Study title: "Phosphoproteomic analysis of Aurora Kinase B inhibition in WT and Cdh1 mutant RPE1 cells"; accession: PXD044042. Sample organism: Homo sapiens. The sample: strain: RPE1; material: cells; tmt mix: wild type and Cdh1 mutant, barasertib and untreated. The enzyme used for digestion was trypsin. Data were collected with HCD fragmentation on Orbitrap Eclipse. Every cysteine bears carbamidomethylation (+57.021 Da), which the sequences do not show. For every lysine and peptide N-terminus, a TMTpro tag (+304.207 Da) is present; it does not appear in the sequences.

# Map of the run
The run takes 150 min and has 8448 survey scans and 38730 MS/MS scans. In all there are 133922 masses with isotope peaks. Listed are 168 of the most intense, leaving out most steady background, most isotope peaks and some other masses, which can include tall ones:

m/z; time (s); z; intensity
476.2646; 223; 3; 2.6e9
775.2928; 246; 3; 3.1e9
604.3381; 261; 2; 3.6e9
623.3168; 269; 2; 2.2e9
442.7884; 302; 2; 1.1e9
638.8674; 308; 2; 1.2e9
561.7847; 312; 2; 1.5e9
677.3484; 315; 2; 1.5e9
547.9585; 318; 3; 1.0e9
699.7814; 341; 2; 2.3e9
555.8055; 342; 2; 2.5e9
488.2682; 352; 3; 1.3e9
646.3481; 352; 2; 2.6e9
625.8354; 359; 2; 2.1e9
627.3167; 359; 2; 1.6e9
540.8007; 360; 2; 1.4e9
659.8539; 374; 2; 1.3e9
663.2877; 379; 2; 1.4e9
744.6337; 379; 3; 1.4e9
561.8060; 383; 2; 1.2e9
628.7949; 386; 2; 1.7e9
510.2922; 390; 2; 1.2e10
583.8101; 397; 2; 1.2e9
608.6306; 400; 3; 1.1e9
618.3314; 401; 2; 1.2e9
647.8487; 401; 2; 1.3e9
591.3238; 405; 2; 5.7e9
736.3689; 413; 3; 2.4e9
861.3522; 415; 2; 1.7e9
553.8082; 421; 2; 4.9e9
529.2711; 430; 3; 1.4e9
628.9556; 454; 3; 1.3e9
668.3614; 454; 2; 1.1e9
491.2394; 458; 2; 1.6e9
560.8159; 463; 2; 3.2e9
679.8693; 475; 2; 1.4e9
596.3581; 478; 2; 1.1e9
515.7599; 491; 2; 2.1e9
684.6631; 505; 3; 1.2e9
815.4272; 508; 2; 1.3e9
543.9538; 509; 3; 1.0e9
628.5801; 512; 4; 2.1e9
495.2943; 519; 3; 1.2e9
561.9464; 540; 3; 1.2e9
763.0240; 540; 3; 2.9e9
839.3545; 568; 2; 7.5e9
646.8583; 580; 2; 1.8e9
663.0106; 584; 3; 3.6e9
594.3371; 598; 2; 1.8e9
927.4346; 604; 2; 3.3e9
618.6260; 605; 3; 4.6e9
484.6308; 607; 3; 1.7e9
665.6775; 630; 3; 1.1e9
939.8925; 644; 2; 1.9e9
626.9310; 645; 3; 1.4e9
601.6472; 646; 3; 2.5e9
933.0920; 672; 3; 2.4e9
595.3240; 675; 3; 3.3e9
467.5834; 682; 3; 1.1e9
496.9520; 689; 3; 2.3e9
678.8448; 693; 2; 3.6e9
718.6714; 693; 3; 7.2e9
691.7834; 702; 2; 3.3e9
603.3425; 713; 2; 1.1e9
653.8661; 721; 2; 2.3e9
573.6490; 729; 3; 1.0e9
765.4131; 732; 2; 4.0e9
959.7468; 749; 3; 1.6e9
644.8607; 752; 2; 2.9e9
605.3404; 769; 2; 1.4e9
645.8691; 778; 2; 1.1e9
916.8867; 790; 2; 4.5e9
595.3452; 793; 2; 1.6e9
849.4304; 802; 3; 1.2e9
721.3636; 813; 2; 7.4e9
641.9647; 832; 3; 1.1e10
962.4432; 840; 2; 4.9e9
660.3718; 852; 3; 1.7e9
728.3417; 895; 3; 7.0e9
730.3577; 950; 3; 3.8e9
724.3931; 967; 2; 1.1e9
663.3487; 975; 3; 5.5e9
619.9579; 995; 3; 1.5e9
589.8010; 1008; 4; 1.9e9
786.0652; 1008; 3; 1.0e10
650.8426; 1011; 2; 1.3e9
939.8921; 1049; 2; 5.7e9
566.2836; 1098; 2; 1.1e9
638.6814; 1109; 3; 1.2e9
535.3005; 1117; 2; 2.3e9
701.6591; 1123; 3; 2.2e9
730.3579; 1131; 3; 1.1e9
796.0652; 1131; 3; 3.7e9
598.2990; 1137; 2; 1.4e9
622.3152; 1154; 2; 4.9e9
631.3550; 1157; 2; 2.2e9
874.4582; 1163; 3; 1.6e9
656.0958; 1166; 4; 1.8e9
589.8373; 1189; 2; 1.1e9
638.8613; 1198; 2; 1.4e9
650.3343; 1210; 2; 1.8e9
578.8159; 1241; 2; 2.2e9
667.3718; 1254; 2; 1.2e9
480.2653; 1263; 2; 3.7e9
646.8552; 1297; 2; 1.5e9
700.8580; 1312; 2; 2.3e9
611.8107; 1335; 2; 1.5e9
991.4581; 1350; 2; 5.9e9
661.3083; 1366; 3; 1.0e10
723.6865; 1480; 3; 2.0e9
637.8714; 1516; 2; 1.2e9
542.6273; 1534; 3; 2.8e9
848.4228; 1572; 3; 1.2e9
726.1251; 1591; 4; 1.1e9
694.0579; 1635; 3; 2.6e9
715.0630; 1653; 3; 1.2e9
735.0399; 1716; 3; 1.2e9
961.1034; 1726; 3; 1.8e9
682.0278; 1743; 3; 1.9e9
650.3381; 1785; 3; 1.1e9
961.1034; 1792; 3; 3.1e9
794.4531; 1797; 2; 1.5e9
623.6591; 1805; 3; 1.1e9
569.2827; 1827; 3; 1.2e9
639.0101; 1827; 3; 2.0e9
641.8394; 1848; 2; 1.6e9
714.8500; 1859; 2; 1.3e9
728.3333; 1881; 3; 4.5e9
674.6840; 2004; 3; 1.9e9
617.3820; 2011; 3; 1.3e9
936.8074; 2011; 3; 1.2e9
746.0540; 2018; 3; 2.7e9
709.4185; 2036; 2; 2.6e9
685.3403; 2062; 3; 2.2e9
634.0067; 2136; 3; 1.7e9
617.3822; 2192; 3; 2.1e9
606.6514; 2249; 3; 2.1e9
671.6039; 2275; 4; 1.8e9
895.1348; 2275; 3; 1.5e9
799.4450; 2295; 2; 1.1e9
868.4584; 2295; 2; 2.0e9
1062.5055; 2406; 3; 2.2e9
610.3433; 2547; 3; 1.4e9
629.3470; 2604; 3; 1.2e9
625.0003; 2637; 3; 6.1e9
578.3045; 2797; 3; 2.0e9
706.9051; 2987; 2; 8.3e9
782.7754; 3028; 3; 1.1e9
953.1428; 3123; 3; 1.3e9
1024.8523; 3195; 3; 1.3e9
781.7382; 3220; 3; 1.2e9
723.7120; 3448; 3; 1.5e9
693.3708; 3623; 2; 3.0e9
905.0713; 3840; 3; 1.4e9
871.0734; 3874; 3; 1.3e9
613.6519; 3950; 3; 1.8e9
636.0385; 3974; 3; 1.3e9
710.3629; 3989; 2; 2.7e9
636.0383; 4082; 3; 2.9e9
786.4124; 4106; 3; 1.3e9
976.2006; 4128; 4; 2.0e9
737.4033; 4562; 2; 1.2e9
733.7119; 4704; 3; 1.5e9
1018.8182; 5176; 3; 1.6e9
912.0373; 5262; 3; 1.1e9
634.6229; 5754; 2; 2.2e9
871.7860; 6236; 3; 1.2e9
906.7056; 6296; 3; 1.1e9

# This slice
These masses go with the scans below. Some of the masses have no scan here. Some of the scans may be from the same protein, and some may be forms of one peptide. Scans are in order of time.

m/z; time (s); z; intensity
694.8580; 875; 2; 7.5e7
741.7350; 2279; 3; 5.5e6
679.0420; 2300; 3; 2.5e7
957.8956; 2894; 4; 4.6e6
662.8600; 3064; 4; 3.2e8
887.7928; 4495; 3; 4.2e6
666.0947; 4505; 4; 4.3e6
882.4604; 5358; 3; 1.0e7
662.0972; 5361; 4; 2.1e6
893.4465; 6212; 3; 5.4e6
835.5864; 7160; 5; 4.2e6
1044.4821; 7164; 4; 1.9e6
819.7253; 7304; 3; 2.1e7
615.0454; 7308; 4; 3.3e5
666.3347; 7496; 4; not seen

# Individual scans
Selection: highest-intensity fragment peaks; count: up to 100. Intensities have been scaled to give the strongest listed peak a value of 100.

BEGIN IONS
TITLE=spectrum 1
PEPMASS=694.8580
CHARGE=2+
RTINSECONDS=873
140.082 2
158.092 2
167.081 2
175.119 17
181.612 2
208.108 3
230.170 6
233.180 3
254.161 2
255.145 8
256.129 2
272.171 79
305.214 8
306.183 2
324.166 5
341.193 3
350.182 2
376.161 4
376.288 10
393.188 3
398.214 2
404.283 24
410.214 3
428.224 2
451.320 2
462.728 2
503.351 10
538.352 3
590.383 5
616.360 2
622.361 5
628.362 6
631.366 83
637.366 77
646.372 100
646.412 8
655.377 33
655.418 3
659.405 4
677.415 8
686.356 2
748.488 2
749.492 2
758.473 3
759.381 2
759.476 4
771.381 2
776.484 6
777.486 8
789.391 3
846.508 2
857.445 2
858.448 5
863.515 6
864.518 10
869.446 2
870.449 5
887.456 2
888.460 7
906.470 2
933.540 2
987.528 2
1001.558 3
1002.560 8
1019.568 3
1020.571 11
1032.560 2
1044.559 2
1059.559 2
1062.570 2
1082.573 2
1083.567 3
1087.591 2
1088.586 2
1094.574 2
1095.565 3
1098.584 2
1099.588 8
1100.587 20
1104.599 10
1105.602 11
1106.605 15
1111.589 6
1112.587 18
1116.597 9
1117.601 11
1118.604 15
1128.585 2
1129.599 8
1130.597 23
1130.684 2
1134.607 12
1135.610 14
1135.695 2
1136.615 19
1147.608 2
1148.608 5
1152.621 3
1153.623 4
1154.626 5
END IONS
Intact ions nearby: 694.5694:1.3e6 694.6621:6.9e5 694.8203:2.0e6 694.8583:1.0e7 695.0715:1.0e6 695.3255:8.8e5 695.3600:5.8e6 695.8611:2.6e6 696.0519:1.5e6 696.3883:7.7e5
Candidate peptides:
1. VVSSVSSS[Phospho]PR (prob. 0.95)
Source protein: Lysine-specific demethylase 5A (KDM5A, P29375)
Ions assigned: 158.092 (y1-NH3), 175.119 (y1), 254.161 (y2-H2O), 255.145 (y2-NH3), 272.171 (y2), 305.214 (whole tag), 341.193 (y3-H3PO4), 376.288 (a1), 404.283 (b1), 428.224 (y4-H3PO4), 503.351 (b2), 590.383 (b3), 659.405 (b4-H2O), 677.415 (b4), 748.488 (a5), 758.473 (b5-H2O), 776.484 (b5), 863.515 (b6), 887.456 (y9-H3PO4), 1019.568 (b8-H3PO4)

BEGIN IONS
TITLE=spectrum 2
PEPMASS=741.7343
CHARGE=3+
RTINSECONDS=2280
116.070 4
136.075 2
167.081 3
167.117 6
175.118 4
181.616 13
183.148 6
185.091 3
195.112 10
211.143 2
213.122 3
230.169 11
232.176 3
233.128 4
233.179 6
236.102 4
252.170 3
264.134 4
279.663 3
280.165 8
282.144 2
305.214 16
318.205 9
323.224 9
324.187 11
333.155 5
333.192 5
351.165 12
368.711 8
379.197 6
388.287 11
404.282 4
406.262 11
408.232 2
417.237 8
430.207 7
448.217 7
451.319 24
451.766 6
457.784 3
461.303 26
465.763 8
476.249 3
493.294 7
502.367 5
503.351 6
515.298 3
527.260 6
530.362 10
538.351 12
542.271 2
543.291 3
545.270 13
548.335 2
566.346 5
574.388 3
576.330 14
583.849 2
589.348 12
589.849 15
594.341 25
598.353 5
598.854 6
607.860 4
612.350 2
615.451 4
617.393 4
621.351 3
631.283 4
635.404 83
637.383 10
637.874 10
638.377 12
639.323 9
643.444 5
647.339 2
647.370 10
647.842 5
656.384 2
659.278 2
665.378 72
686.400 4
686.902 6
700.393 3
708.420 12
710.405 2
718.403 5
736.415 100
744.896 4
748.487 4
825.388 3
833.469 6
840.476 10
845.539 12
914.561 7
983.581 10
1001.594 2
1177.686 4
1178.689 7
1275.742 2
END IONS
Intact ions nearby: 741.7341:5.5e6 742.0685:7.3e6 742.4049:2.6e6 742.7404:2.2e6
Candidate peptides:
1. TSTAAPPPPSS[Phospho]PLPSK (prob. 0.98)
Source protein: Ubiquitin-associated protein 2-like (UBAP2L, Q14157)
Ions assigned: 167.081 (int PS-H2O), 167.117 (int PP-CO), 183.148 (int PL-CO), 185.091 (int PS), 195.112 (int PP), 211.143 (int PL), 264.134 (int PPS-H2O), 282.144 (int PPS), 305.214 (whole tag), 318.205 (y3++), 379.197 (int PPPS), 406.262 (b1), 451.319 (y1), 457.784 (y6-H3PO4++), 476.249 (int PPPPS), 493.294 (b2), 538.351 (y2), 566.346 (a3), 576.330 (b3-H2O), 594.341 (b3), 598.353 (y9-H3PO4++), 598.854 (y9-H3PO4++ M+1), 617.393 (y3-H2O), 635.404 (y3), 637.383 (a4), 647.339 (y9++), 647.370 (b4-H2O), 659.278 (int PPSS[Phospho]PL), 665.378 (b4), 708.420 (a5), 718.403 (b5-H2O), 736.415 (b5), 748.487 (y4), 833.469 (b6), 845.539 (y5), 914.561 (y6-H3PO4), 1001.594 (y7-H3PO4)

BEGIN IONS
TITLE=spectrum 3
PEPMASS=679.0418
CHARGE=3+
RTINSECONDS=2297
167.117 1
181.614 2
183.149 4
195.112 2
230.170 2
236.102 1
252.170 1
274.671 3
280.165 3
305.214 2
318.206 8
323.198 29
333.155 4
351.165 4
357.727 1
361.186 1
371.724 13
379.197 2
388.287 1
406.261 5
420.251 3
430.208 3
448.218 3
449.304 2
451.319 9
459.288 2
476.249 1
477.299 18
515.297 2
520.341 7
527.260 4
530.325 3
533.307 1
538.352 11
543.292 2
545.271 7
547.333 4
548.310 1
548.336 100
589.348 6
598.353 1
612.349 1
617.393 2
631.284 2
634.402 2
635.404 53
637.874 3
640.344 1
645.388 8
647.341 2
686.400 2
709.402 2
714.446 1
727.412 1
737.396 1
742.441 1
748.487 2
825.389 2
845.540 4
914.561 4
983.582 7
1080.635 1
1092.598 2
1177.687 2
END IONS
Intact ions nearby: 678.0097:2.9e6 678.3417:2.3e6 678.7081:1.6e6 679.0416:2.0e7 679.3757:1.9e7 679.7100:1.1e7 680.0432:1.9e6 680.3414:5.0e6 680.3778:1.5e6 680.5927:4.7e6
Compared with scan 2, the neutral mass is about 188.08 Da lighter. Recurring here: that scan's b1, y1, y2, y3, y3++, y4, y5 and y9++. Moved by the same mass: that scan's b4 to 477.299 (b2 here), b5 to 548.336 (b3 here), b6 to 645.388 (b4 here).
Candidate peptides:
1. TAAPPPPSS[Phospho]PLPSK (prob. 0.85)
2. TAAPPPPS[Phospho]SPLPSK (prob. 0.15)
The fragments leave the site open.
Source protein: Ubiquitin-associated protein 2-like (UBAP2L, Q14157)
Ions assigned under the best match: 167.117 (int PP-CO), 195.112 (int PP), 305.214 (whole tag), 318.206 (y3++), 379.197 (int PPPS), 406.261 (b1), 449.304 (a2), 451.319 (y1), 459.288 (b2-H2O), 476.249 (int PPPPS), 477.299 (b2), 520.341 (a3), 530.325 (b3-H2O), 538.352 (y2), 548.336 (b3), 598.353 (y9-H3PO4++), 617.393 (y3-H2O), 635.404 (y3), 645.388 (b4), 647.341 (y9++), 714.446 (a5), 742.441 (b5), 748.487 (y4), 845.540 (y5), 914.561 (y6-H3PO4), 1092.598 (b9-H3PO4)

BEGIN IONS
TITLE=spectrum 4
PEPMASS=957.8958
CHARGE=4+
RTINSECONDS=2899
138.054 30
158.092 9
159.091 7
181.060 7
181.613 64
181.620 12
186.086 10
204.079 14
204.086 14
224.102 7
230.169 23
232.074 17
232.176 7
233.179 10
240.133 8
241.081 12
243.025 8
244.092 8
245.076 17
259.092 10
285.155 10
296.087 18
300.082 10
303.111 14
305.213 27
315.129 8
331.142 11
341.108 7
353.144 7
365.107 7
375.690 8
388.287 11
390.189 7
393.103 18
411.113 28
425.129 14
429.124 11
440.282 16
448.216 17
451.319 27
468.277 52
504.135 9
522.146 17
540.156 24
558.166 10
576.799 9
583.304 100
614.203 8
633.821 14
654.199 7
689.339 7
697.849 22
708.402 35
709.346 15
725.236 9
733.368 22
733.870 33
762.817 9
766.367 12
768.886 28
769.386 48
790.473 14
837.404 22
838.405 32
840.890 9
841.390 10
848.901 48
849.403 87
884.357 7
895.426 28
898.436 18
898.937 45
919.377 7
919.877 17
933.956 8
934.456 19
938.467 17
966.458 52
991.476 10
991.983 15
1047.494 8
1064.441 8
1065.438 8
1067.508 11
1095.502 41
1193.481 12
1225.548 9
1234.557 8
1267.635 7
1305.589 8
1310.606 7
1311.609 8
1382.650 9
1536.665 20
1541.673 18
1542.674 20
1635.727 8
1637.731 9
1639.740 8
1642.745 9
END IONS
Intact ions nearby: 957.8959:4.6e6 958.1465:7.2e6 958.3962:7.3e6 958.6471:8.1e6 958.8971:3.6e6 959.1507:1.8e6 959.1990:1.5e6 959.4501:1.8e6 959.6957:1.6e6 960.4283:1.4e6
Candidate peptides:
1. YDWS[Phospho]GAEES[Phospho]DDENAVCAAQNCQRPCK (prob. 0.99)
Source protein: Lysine-specific demethylase 5A (KDM5A, P29375)
Ions assigned: 159.091 (Imm-W), 285.155 (int NAV), 303.111 (int CAA), 305.213 (whole tag), 315.129 (int ENA), 331.142 (int AVC), 440.282 (a1), 451.319 (y1), 468.277 (b1), 576.799 (y6++), 583.304 (b2), 633.821 (y7++), 689.339 (y8-NH3++), 697.849 (y8++), 708.402 (y3), 733.368 (y9++), 733.870 (y9++ M+1), 768.886 (y10++), 769.386 (b3), 838.405 (b4-H3PO4), 848.901 (y11++), 849.403 (y11++ M+1), 895.426 (b5-H3PO4), 898.436 (y12++), 933.956 (y13++), 966.458 (b6-H3PO4), 1064.441 (b6), 1065.438 (b6 M+1), 1095.502 (b7-H3PO4), 1193.481 (b7)

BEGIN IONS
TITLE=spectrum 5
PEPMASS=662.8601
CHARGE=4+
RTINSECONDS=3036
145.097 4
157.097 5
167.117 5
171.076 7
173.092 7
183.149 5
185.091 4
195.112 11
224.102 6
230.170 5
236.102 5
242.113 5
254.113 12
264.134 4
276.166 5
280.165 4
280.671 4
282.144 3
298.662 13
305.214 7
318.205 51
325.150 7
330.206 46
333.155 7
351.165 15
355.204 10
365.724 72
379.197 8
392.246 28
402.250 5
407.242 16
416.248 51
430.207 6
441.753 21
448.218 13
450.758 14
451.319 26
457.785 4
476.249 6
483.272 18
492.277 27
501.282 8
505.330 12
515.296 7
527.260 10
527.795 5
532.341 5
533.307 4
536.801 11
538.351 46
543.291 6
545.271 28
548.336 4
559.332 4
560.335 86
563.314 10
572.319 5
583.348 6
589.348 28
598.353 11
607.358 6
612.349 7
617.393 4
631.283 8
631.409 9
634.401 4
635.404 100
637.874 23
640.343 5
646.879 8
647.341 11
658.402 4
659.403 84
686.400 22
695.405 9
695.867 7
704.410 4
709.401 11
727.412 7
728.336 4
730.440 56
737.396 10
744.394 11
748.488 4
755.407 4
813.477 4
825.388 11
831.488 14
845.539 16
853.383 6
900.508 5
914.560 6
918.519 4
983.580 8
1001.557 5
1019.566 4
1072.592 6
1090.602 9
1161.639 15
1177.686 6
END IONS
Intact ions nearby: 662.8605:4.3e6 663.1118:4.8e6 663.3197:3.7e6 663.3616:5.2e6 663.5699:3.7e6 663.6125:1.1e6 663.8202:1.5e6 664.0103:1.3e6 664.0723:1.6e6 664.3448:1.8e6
Relative to scan 2, this peptide measures about 425.23 Da heavier. The peaks in common include scan 2's y1, y2, y3, y3++, y4, y5 and y9++. Moved by the same mass: scan 2's b1 to 831.488 (b6 here), b2 to 918.519 (b7 here), b3 to 1019.566 (b8 here), b4 to 1090.602 (b9 here), b5 to 1161.639 (b10 here).
Candidate peptides:
1. SPAVATSTAAPPPPSS[Phospho]PLPSK (prob. 0.95)
Source protein: Ubiquitin-associated protein 2-like (UBAP2L, Q14157)
Ions assigned: 145.097 (int AT-CO), 157.097 (int PS-CO), 167.117 (int PP-CO), 173.092 (int AT), 185.091 (int PS), 195.112 (int PP), 264.134 (int PPS-H2O), 282.144 (int PPS), 305.214 (whole tag), 318.205 (y3++), 379.197 (int PPPS), 392.246 (b1), 451.319 (y1), 457.785 (y6-H3PO4++), 476.249 (int PPPPS), 532.341 (a3), 538.351 (y2), 560.335 (b3), 598.353 (y9-H3PO4++), 617.393 (y3-H2O), 631.409 (a4), 635.404 (y3), 646.879 (y10-H3PO4++), 647.341 (y9++), 659.403 (b4), 695.405 (y11-H3PO4++), 695.867 (y10++), 730.440 (b5), 744.394 (y11++), 748.488 (y4), 813.477 (b6-H2O), 831.488 (b6), 845.539 (y5), 900.508 (b7-H2O), 914.560 (y6-H3PO4), 918.519 (b7), 1001.557 (b8-H2O), 1019.566 (b8), 1072.592 (b9-H2O), 1090.602 (b9), 1161.639 (b10)

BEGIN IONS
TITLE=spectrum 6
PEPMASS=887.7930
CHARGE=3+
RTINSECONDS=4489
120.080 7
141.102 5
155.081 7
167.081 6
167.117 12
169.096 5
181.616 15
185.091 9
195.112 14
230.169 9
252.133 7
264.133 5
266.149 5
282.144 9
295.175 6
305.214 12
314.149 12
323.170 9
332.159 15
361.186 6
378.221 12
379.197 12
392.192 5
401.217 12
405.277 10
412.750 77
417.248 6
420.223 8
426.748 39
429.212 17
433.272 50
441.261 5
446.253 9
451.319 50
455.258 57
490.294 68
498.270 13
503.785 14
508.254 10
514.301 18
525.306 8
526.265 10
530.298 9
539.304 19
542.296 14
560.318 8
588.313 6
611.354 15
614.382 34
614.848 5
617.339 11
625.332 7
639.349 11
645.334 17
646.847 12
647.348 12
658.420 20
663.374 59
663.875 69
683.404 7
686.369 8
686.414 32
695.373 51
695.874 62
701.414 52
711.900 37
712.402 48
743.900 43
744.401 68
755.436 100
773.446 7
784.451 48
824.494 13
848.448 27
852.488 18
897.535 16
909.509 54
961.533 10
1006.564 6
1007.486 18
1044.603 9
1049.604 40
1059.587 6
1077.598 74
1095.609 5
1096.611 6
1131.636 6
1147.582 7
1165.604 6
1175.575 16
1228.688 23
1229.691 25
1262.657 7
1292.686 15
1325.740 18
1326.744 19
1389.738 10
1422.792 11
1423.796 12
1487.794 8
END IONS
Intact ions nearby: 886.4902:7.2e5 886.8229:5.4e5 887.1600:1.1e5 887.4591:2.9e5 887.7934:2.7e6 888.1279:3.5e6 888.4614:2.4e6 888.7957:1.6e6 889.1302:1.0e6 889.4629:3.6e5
Candidate peptides:
1. QGPVS[Phospho]PGPAPPPSFIM[Oxidation]SYK (prob. 0.99)
Source protein: Lysine-specific demethylase 5A (KDM5A, P29375)
Ions assigned: 120.080 (Imm-F), 252.133 (int PGP), 264.133 (int PPS-H2O), 266.149 (int PAP), 282.144 (int PPS), 305.214 (whole tag), 314.149 (int PSF-H2O), 323.170 (int PGPA), 332.159 (int PSF), 379.197 (int PPPS), 405.277 (a1), 420.223 (int PGPAP), 429.212 (int PPSF), 433.272 (b1), 451.319 (y1), 490.294 (b2), 526.265 (int PPPSF), 542.296 (int PPSFI), 614.382 (y2), 614.848 (y8-CH4SO++), 639.349 (int PPPSFI), 646.847 (y8++), 647.348 (y8++ M+1), 658.420 (a4), 663.374 (y9-CH4SO++), 663.875 (y9-CH4SO++ M+1), 683.404 (y3-H2O), 686.369 (y9-H2O++), 686.414 (b4), 695.373 (y9++), 695.874 (y9++ M+1), 701.414 (y3), 711.900 (y10-CH4SO++), 712.402 (y10-CH4SO++ M+1), 743.900 (y10++), 744.401 (y10++ M+1), 755.436 (b5-H3PO4), 784.451 (y4-CH4SO), 848.448 (y4), 852.488 (b6-H3PO4), 897.535 (y5-CH4SO), 909.509 (b7-H3PO4), 961.533 (y5), 1006.564 (b8-H3PO4), 1007.486 (b7), 1044.603 (y6-CH4SO), 1077.598 (b9-H3PO4), 1131.636 (y7-CH4SO), 1147.582 (a9), 1175.575 (b9), 1228.688 (y8-CH4SO), 1229.691 (y8-CH4SO M+1), 1292.686 (y8), 1325.740 (y9-CH4SO), 1326.744 (y9-CH4SO M+1), 1389.738 (y9), 1422.792 (y10-CH4SO), 1423.796 (y10-CH4SO M+1)

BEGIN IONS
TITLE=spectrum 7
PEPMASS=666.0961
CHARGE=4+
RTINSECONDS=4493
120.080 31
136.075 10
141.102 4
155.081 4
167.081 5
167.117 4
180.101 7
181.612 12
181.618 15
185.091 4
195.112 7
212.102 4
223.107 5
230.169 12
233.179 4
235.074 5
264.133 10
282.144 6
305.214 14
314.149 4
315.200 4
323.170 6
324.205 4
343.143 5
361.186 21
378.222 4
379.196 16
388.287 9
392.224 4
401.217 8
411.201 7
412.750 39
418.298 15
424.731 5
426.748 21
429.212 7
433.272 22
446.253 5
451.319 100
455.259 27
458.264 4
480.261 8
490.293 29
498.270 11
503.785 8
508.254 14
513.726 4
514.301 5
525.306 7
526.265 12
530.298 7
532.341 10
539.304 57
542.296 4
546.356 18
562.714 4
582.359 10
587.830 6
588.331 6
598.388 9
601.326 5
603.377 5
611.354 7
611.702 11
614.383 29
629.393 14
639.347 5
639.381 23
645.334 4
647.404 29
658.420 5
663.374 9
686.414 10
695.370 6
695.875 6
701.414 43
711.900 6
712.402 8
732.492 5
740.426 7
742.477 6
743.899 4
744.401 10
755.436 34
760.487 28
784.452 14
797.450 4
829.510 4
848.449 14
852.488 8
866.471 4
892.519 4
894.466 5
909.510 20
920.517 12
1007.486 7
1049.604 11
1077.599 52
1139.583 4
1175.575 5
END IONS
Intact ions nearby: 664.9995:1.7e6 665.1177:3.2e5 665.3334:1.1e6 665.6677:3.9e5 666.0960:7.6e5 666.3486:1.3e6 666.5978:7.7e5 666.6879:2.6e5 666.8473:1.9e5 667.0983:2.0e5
The same neutral mass as scan 6, at another charge and at about the same time. Shared peaks include scan 6's b7, b9, y1, y2, y3, y4, y9++ and y10++.
Candidate peptides:
1. QGPVS[Phospho]PGPAPPPSFIM[Oxidation]SYK (prob. 0.99)
Source protein: Lysine-specific demethylase 5A (KDM5A, P29375)
Ions assigned: 120.080 (Imm-F), 136.075 (Imm-Y), 264.133 (int PPS-H2O), 282.144 (int PPS), 305.214 (whole tag), 323.170 (int PGPA), 379.196 (int PPPS), 424.731 (y4++), 429.212 (int PPSF), 433.272 (b1), 451.319 (y1), 490.293 (b2), 526.265 (int PPPSF), 542.296 (int PPSFI), 614.383 (y2), 639.347 (int PPPSFI), 658.420 (a4), 663.374 (y9-CH4SO++), 686.414 (b4), 695.370 (y9++), 695.875 (y9++ M+1), 701.414 (y3), 711.900 (y10-CH4SO++), 712.402 (y10-CH4SO++ M+1), 743.899 (y10++), 755.436 (b5-H3PO4), 784.452 (y4-CH4SO), 848.449 (y4), 852.488 (b6-H3PO4), 909.510 (b7-H3PO4), 1007.486 (b7), 1077.599 (b9-H3PO4), 1175.575 (b9)

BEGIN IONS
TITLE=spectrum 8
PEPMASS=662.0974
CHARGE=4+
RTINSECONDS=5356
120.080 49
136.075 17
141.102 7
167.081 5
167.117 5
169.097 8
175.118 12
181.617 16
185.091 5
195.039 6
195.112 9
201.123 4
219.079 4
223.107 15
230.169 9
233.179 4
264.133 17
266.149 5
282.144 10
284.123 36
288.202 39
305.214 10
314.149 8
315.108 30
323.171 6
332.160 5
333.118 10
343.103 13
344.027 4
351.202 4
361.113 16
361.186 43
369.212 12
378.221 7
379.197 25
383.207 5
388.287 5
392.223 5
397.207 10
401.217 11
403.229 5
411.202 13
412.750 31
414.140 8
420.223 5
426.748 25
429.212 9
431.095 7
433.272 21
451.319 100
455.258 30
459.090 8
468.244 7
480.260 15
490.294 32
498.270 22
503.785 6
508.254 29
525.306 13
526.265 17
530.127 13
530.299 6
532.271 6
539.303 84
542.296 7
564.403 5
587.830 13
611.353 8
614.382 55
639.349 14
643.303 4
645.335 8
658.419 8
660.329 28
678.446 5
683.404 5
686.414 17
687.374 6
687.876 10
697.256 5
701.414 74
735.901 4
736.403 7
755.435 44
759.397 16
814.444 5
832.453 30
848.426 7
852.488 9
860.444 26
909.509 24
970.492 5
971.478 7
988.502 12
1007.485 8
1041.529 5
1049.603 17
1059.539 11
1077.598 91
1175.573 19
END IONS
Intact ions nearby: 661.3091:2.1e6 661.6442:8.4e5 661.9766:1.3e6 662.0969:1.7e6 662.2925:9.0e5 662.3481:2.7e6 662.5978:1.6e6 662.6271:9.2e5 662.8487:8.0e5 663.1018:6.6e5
Against scan 7, this peptide measures about 15.99 Da lighter. Shared peaks include scan 7's b1, b2, b4, b7, b9, y1, y2 and y3. Moved by the same mass, divided by the ion's charge: scan 7's y4 to 832.453, y9++ to 687.374, y10++ to 735.901.
Candidate peptides:
1. QGPVS[Phospho]PGPAPPPSFIMSYK (prob. 0.99)
Source protein: Lysine-specific demethylase 5A (KDM5A, P29375)
Ions assigned: 120.080 (Imm-F), 136.075 (Imm-Y), 264.133 (int PPS-H2O), 266.149 (int PAP), 282.144 (int PPS), 305.214 (whole tag), 314.149 (int PSF-H2O), 323.171 (int PGPA), 332.160 (int PSF), 379.197 (int PPPS), 420.223 (int PGPAP), 429.212 (int PPSF), 433.272 (b1), 451.319 (y1), 490.294 (b2), 526.265 (int PPPSF), 542.296 (int PPSFI), 614.382 (y2), 639.349 (int PPPSFI), 658.419 (a4), 683.404 (y3-H2O), 686.414 (b4), 687.374 (y9++), 687.876 (y9++ M+1), 701.414 (y3), 735.901 (y10++), 736.403 (y10++ M+1), 755.435 (b5-H3PO4), 814.444 (y4-H2O), 832.453 (y4), 852.488 (b6-H3PO4), 909.509 (b7-H3PO4), 971.478 (y15-H2O++), 1007.485 (b7), 1077.598 (b9-H3PO4), 1175.573 (b9)

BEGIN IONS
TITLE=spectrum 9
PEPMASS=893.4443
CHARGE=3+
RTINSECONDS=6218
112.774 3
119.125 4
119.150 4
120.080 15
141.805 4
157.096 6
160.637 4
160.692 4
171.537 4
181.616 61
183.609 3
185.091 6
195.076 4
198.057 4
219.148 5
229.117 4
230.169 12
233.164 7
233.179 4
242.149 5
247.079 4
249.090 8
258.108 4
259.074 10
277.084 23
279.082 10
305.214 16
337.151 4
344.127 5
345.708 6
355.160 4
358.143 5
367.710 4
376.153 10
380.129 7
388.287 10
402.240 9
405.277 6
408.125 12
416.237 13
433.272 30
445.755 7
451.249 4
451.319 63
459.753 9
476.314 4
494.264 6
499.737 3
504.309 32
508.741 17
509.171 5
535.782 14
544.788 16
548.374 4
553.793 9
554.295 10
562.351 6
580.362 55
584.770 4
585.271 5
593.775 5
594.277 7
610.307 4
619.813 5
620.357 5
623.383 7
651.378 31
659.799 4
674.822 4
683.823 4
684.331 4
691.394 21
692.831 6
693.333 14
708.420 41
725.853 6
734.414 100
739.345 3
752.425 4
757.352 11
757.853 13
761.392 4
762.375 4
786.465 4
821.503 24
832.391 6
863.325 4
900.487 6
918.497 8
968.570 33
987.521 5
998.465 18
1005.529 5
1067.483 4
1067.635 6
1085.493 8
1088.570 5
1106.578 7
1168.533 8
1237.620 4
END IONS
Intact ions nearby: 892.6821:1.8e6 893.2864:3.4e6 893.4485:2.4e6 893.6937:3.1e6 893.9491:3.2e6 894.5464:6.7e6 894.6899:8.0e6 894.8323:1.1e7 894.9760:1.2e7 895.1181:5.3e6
Candidate peptides:
1. QAFT[Phospho]PSSTMM[Oxidation]EVFLQEK (prob. 0.90)
2. QAFT[Phospho]PSSTM[Oxidation]MEVFLQEK (prob. 0.05)
The fragments leave the site open.
Source protein: Ubiquitin-associated protein 2-like (UBAP2L, Q14157)
Ions assigned under the best match: 120.080 (Imm-F), 157.096 (int PS-CO), 185.091 (int PS), 229.117 (int EV), 242.149 (int LQ), 249.090 (int M[Oxidation]E-CO), 258.108 (int QE), 259.074 (int M[Oxidation]E-H2O), 277.084 (int M[Oxidation]E), 279.082 (int MM[Oxidation]), 305.214 (whole tag), 345.708 (y3-H2O++), 358.143 (int M[Oxidation]EV-H2O), 376.153 (int M[Oxidation]EV), 380.129 (int TMM[Oxidation]), 405.277 (a1), 408.125 (int MM[Oxidation]E), 433.272 (b1), 451.319 (y1), 476.314 (a2), 504.309 (b2), 509.171 (int TMM[Oxidation]E), 562.351 (y2-H2O), 580.362 (y2), 623.383 (a3), 651.378 (b3), 691.394 (y3-NH3), 708.420 (y3), 734.414 (b4-H3PO4), 821.503 (y4), 832.391 (b4), 918.497 (b6-H3PO4), 968.570 (y5), 998.465 (b6-H2O), 1005.529 (b7-H3PO4), 1067.635 (y6), 1085.493 (b7-H2O), 1106.578 (b8-H3PO4), 1237.620 (b9-H3PO4)

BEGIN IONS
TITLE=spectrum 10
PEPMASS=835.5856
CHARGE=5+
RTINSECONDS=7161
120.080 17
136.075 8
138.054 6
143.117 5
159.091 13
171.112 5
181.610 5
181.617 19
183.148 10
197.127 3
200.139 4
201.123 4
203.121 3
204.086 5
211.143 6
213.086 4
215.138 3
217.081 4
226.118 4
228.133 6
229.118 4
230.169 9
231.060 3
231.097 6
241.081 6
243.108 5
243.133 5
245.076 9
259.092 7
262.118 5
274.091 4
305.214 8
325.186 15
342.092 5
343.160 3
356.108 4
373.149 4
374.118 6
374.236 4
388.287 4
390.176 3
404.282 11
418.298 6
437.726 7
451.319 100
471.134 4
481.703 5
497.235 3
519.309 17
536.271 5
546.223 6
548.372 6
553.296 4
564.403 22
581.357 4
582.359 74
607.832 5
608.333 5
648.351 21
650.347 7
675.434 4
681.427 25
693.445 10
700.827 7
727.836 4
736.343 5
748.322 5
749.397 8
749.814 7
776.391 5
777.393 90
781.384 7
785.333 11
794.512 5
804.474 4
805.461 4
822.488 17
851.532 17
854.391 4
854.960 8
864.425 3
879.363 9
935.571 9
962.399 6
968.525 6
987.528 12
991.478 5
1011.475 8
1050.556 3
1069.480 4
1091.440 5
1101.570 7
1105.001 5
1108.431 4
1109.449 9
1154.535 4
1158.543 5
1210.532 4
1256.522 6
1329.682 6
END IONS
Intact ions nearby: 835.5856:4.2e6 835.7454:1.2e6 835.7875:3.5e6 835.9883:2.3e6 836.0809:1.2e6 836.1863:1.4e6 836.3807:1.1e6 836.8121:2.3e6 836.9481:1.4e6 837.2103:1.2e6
Candidate peptides:
1. VDEEPLNLDWGEDHDS[Phospho]ALDEEEDDAVGLVMK isolated at M+1 (prob. 0.99)
Source protein: DmX-like protein 2 (DMXL2, Q8TDJ6)
Ions assigned: 143.117 (int AV-CO), 159.091 (Imm-W), 171.112 (int AV), 183.148 (int PL-CO), 200.139 (int LN-CO), 201.123 (int LD-CO), 211.143 (int PL), 217.081 (int DE-CO), 228.133 (int LN), 229.118 (int LD), 231.060 (int DD), 231.097 (int EE-CO), 241.081 (int EE-H2O), 245.076 (int DE), 259.092 (int EE), 305.214 (whole tag), 325.186 (int PLN), 343.160 (int NLD), 356.108 (int DEE-H2O), 373.149 (int WGE), 374.118 (int DEE), 404.282 (b1), 451.319 (y1), 519.309 (b2), 553.296 (int PLNLD), 582.359 (y2), 648.351 (b3), 681.427 (y3), 749.397 (a4), 777.393 (b4), 794.512 (y4), 851.532 (y5), 987.528 (b6), 1069.480 (b16-H3PO4++), 1101.570 (b7), 1105.001 (b17-H3PO4++), 1210.532 (b18++), 1329.682 (b9)

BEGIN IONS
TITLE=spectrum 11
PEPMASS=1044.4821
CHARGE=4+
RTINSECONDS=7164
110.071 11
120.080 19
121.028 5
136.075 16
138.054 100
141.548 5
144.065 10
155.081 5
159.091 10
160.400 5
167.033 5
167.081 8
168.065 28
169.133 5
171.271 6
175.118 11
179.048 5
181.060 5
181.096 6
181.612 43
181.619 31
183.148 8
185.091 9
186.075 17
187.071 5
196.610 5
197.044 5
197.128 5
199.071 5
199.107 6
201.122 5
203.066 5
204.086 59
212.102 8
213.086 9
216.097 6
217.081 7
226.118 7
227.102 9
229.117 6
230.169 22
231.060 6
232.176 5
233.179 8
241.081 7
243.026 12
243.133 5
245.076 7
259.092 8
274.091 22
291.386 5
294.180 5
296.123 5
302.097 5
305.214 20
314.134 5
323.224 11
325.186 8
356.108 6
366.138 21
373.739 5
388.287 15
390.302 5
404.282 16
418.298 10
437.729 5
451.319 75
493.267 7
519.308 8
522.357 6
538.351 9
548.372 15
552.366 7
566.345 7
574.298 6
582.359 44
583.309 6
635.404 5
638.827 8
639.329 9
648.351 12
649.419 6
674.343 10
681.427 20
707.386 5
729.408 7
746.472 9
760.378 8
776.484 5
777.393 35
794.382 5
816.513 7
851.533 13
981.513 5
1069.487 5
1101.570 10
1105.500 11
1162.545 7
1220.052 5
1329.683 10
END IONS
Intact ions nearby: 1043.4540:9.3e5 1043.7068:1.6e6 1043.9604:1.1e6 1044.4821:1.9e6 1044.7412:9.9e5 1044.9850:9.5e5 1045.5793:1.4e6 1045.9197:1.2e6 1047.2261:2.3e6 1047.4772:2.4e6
Candidate peptides:
1. VDEEPLNLDWGEDHDS[Phospho]ALDEEEDDAVGLVMK isolated at M+2 (prob. 0.90)
Source protein: DmX-like protein 2 (DMXL2, Q8TDJ6)
Ions assigned: 110.071 (Imm-H), 159.091 (Imm-W), 302.097 (int GED), 305.214 (whole tag), 325.186 (int PLN), 404.282 (b1), 451.319 (y1), 519.308 (b2), 582.359 (y2), 648.351 (b3), 681.427 (y3), 777.393 (b4), 851.533 (y5), 1069.487 (b16-H3PO4++), 1101.570 (b7), 1329.683 (b9)

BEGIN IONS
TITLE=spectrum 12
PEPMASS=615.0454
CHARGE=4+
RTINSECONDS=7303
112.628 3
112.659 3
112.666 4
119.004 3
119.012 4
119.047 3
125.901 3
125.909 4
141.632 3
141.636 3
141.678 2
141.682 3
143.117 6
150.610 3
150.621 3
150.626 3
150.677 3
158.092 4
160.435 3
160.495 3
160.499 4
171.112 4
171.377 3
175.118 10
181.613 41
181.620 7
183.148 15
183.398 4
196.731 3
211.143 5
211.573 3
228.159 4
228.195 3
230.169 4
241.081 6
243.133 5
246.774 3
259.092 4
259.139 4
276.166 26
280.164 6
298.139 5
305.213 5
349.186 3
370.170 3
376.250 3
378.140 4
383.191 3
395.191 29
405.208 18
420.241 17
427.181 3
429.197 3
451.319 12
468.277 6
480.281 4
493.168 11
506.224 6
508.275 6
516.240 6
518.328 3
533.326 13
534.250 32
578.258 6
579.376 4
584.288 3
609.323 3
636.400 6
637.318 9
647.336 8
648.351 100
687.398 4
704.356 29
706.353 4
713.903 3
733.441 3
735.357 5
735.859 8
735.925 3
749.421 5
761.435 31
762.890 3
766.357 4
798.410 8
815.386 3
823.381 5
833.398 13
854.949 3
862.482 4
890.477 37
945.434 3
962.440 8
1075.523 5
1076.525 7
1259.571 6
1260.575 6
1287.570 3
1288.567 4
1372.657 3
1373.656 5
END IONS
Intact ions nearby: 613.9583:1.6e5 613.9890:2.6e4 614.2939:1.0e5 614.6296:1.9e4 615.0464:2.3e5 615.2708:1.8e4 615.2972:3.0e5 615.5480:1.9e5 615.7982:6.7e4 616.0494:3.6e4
Candidate peptides:
1. DLDLEPLS[Phospho]DLEEGLEETR (prob. 0.99)
Source protein: Lysine-specific demethylase 5A (KDM5A, P29375)
Ions assigned: 143.117 (int GL-CO), 158.092 (y1-NH3), 171.112 (int GL), 175.118 (y1), 183.148 (int PL-CO), 211.143 (int PL), 241.081 (int EE-H2O), 243.133 (int LE), 259.092 (int EE), 259.139 (y2-NH3), 276.166 (y2), 305.213 (whole tag), 378.140 (int PLS[Phospho]), 405.208 (y3), 420.241 (b1), 429.197 (int LEEG), 493.168 (int PLS[Phospho]D), 516.240 (y4-H2O), 533.326 (b2), 534.250 (y4), 647.336 (y5), 648.351 (b3), 704.356 (y6), 733.441 (a4), 735.357 (y13-H3PO4++), 735.859 (y13-H3PO4++ M+1), 761.435 (b4), 815.386 (y7-H2O), 833.398 (y7), 862.482 (a5), 890.477 (b5), 962.440 (y8), 1075.523 (y9), 1259.571 (y11-H3PO4), 1260.575 (y11-H3PO4 M+1), 1372.657 (y12-H3PO4), 1373.656 (y12-H3PO4 M+1)

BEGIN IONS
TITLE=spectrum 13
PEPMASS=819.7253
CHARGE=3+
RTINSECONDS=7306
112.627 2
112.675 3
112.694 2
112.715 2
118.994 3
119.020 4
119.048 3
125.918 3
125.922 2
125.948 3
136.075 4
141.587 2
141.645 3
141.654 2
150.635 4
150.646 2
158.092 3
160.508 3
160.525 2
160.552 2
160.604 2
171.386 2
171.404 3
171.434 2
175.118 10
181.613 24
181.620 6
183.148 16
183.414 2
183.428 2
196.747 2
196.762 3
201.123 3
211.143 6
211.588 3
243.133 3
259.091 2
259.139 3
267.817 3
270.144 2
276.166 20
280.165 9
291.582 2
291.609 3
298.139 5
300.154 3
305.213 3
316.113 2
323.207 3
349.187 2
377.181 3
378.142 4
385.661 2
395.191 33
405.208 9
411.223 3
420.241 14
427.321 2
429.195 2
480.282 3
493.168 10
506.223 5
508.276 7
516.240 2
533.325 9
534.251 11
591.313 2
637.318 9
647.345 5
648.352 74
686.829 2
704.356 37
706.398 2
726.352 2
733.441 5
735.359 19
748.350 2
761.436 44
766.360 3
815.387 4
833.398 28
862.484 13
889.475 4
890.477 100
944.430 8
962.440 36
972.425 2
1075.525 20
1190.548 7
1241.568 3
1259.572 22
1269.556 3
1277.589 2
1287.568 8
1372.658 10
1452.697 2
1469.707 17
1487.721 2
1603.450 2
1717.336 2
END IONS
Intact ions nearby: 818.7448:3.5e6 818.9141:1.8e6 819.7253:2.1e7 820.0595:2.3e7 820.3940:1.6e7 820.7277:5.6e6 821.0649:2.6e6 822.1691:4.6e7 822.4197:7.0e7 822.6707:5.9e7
Same neutral mass as scan 12, at another charge and at about the same time. Recurring here: scan 12's y1, y2, y3, y4, y6, y7, y8 and y9.
Candidate peptides:
1. DLDLEPLS[Phospho]DLEEGLEETR (prob. 0.99)
Source protein: Lysine-specific demethylase 5A (KDM5A, P29375)
Ions assigned: 158.092 (y1-NH3), 175.118 (y1), 183.148 (int PL-CO), 211.143 (int PL), 243.133 (int LE), 259.091 (int EE), 259.139 (y2-NH3), 276.166 (y2), 300.154 (int EGL), 305.213 (whole tag), 316.113 (int EEG), 378.142 (int PLS[Phospho]), 405.208 (y3), 420.241 (b1), 429.195 (int LEEG), 493.168 (int PLS[Phospho]D), 516.240 (y4-H2O), 533.325 (b2), 534.251 (y4), 648.352 (b3), 686.829 (y12-H3PO4++), 704.356 (y6), 733.441 (a4), 735.359 (y13-H3PO4++), 761.436 (b4), 815.387 (y7-H2O), 833.398 (y7), 862.484 (a5), 890.477 (b5), 944.430 (y8-H2O), 962.440 (y8), 1075.525 (y9), 1190.548 (y10), 1259.572 (y11-H3PO4), 1372.658 (y12-H3PO4), 1469.707 (y13-H3PO4)

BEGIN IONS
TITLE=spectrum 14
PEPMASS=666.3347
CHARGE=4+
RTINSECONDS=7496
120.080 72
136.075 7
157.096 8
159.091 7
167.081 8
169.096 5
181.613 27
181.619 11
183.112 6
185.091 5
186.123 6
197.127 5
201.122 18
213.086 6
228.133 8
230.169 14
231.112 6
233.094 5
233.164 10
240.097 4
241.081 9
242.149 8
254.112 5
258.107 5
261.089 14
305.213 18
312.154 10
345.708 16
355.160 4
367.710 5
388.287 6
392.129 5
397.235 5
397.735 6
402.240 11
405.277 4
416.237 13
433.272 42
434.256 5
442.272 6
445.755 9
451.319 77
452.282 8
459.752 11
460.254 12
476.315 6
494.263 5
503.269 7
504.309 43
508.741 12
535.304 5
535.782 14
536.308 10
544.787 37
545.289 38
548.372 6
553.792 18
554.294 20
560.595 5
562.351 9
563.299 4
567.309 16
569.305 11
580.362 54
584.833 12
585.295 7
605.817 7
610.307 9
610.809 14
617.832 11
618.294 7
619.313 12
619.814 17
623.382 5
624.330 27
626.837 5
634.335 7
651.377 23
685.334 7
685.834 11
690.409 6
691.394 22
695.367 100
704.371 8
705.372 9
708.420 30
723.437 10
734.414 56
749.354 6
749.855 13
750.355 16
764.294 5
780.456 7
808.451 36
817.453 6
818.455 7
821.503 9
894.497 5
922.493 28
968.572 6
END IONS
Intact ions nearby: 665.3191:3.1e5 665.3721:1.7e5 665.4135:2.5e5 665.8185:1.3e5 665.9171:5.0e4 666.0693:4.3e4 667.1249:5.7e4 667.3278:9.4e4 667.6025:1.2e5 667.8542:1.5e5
Relative to scan 9, this peptide measures about 16.00 Da lighter. Shared peaks include that scan's b1, b2, b3, y1, y2, y3, y4 and y5.
Candidate peptides:
1. QAFT[Phospho]PSSTMMEVFLQEK (prob. 0.99)
Source protein: Ubiquitin-associated protein 2-like (UBAP2L, Q14157)
Ions assigned: 120.080 (Imm-F), 305.213 (whole tag), 345.708 (y3-H2O++), 392.129 (int MME), 405.277 (a1), 433.272 (b1), 451.319 (y1), 476.315 (a2), 504.309 (b2), 562.351 (y2-H2O), 580.362 (y2), 623.382 (a3), 651.377 (b3), 690.409 (y3-H2O), 691.394 (y3-NH3), 708.420 (y3), 734.414 (b4-H3PO4), 821.503 (y4), 968.572 (y5)

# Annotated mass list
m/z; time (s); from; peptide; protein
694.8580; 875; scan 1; VVSSVSSS[Phospho]PR; KDM5A
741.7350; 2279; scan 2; TSTAAPPPPSS[Phospho]PLPSK; UBAP2L
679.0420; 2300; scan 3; TAAPPPPSS[Phospho]PLPSK (site uncertain); UBAP2L
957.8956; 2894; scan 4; YDWS[Phospho]GAEES[Phospho]DDENAVCAAQNCQRPCK; KDM5A
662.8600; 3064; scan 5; SPAVATSTAAPPPPSS[Phospho]PLPSK; UBAP2L
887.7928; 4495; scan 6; QGPVS[Phospho]PGPAPPPSFIM[Oxidation]SYK; KDM5A
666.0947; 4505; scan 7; QGPVS[Phospho]PGPAPPPSFIM[Oxidation]SYK; KDM5A
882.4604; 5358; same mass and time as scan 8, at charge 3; QGPVS[Phospho]PGPAPPPSFIMSYK; KDM5A
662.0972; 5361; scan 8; QGPVS[Phospho]PGPAPPPSFIMSYK; KDM5A
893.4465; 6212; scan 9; QAFT[Phospho]PSSTMM[Oxidation]EVFLQEK (site uncertain); UBAP2L
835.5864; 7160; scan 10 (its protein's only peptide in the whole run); VDEEPLNLDWGEDHDS[Phospho]ALDEEEDDAVGLVMK isolated at M+1; DMXL2 (rests on one peptide)
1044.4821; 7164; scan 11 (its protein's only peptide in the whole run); VDEEPLNLDWGEDHDS[Phospho]ALDEEEDDAVGLVMK isolated at M+2; DMXL2 (rests on one peptide)
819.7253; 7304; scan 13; DLDLEPLS[Phospho]DLEEGLEETR; KDM5A
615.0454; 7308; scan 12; DLDLEPLS[Phospho]DLEEGLEETR; KDM5A
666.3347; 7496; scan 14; QAFT[Phospho]PSSTMMEVFLQEK; UBAP2L

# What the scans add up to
- Scans 1, 4, 6, 7, 8, 12 and 13: 4 peptides of Lysine-specific demethylase 5A (KDM5A, P29375). These scans cover residues 1104-1121, 1324-1333, 1595-1620 and 1662-1680 of its 1690 residues.
- Scans 2, 3, 5, 9 and 14: 4 peptides of Ubiquitin-associated protein 2-like (UBAP2L, Q14157). These scans cover residues 422-459 of its 1087 residues.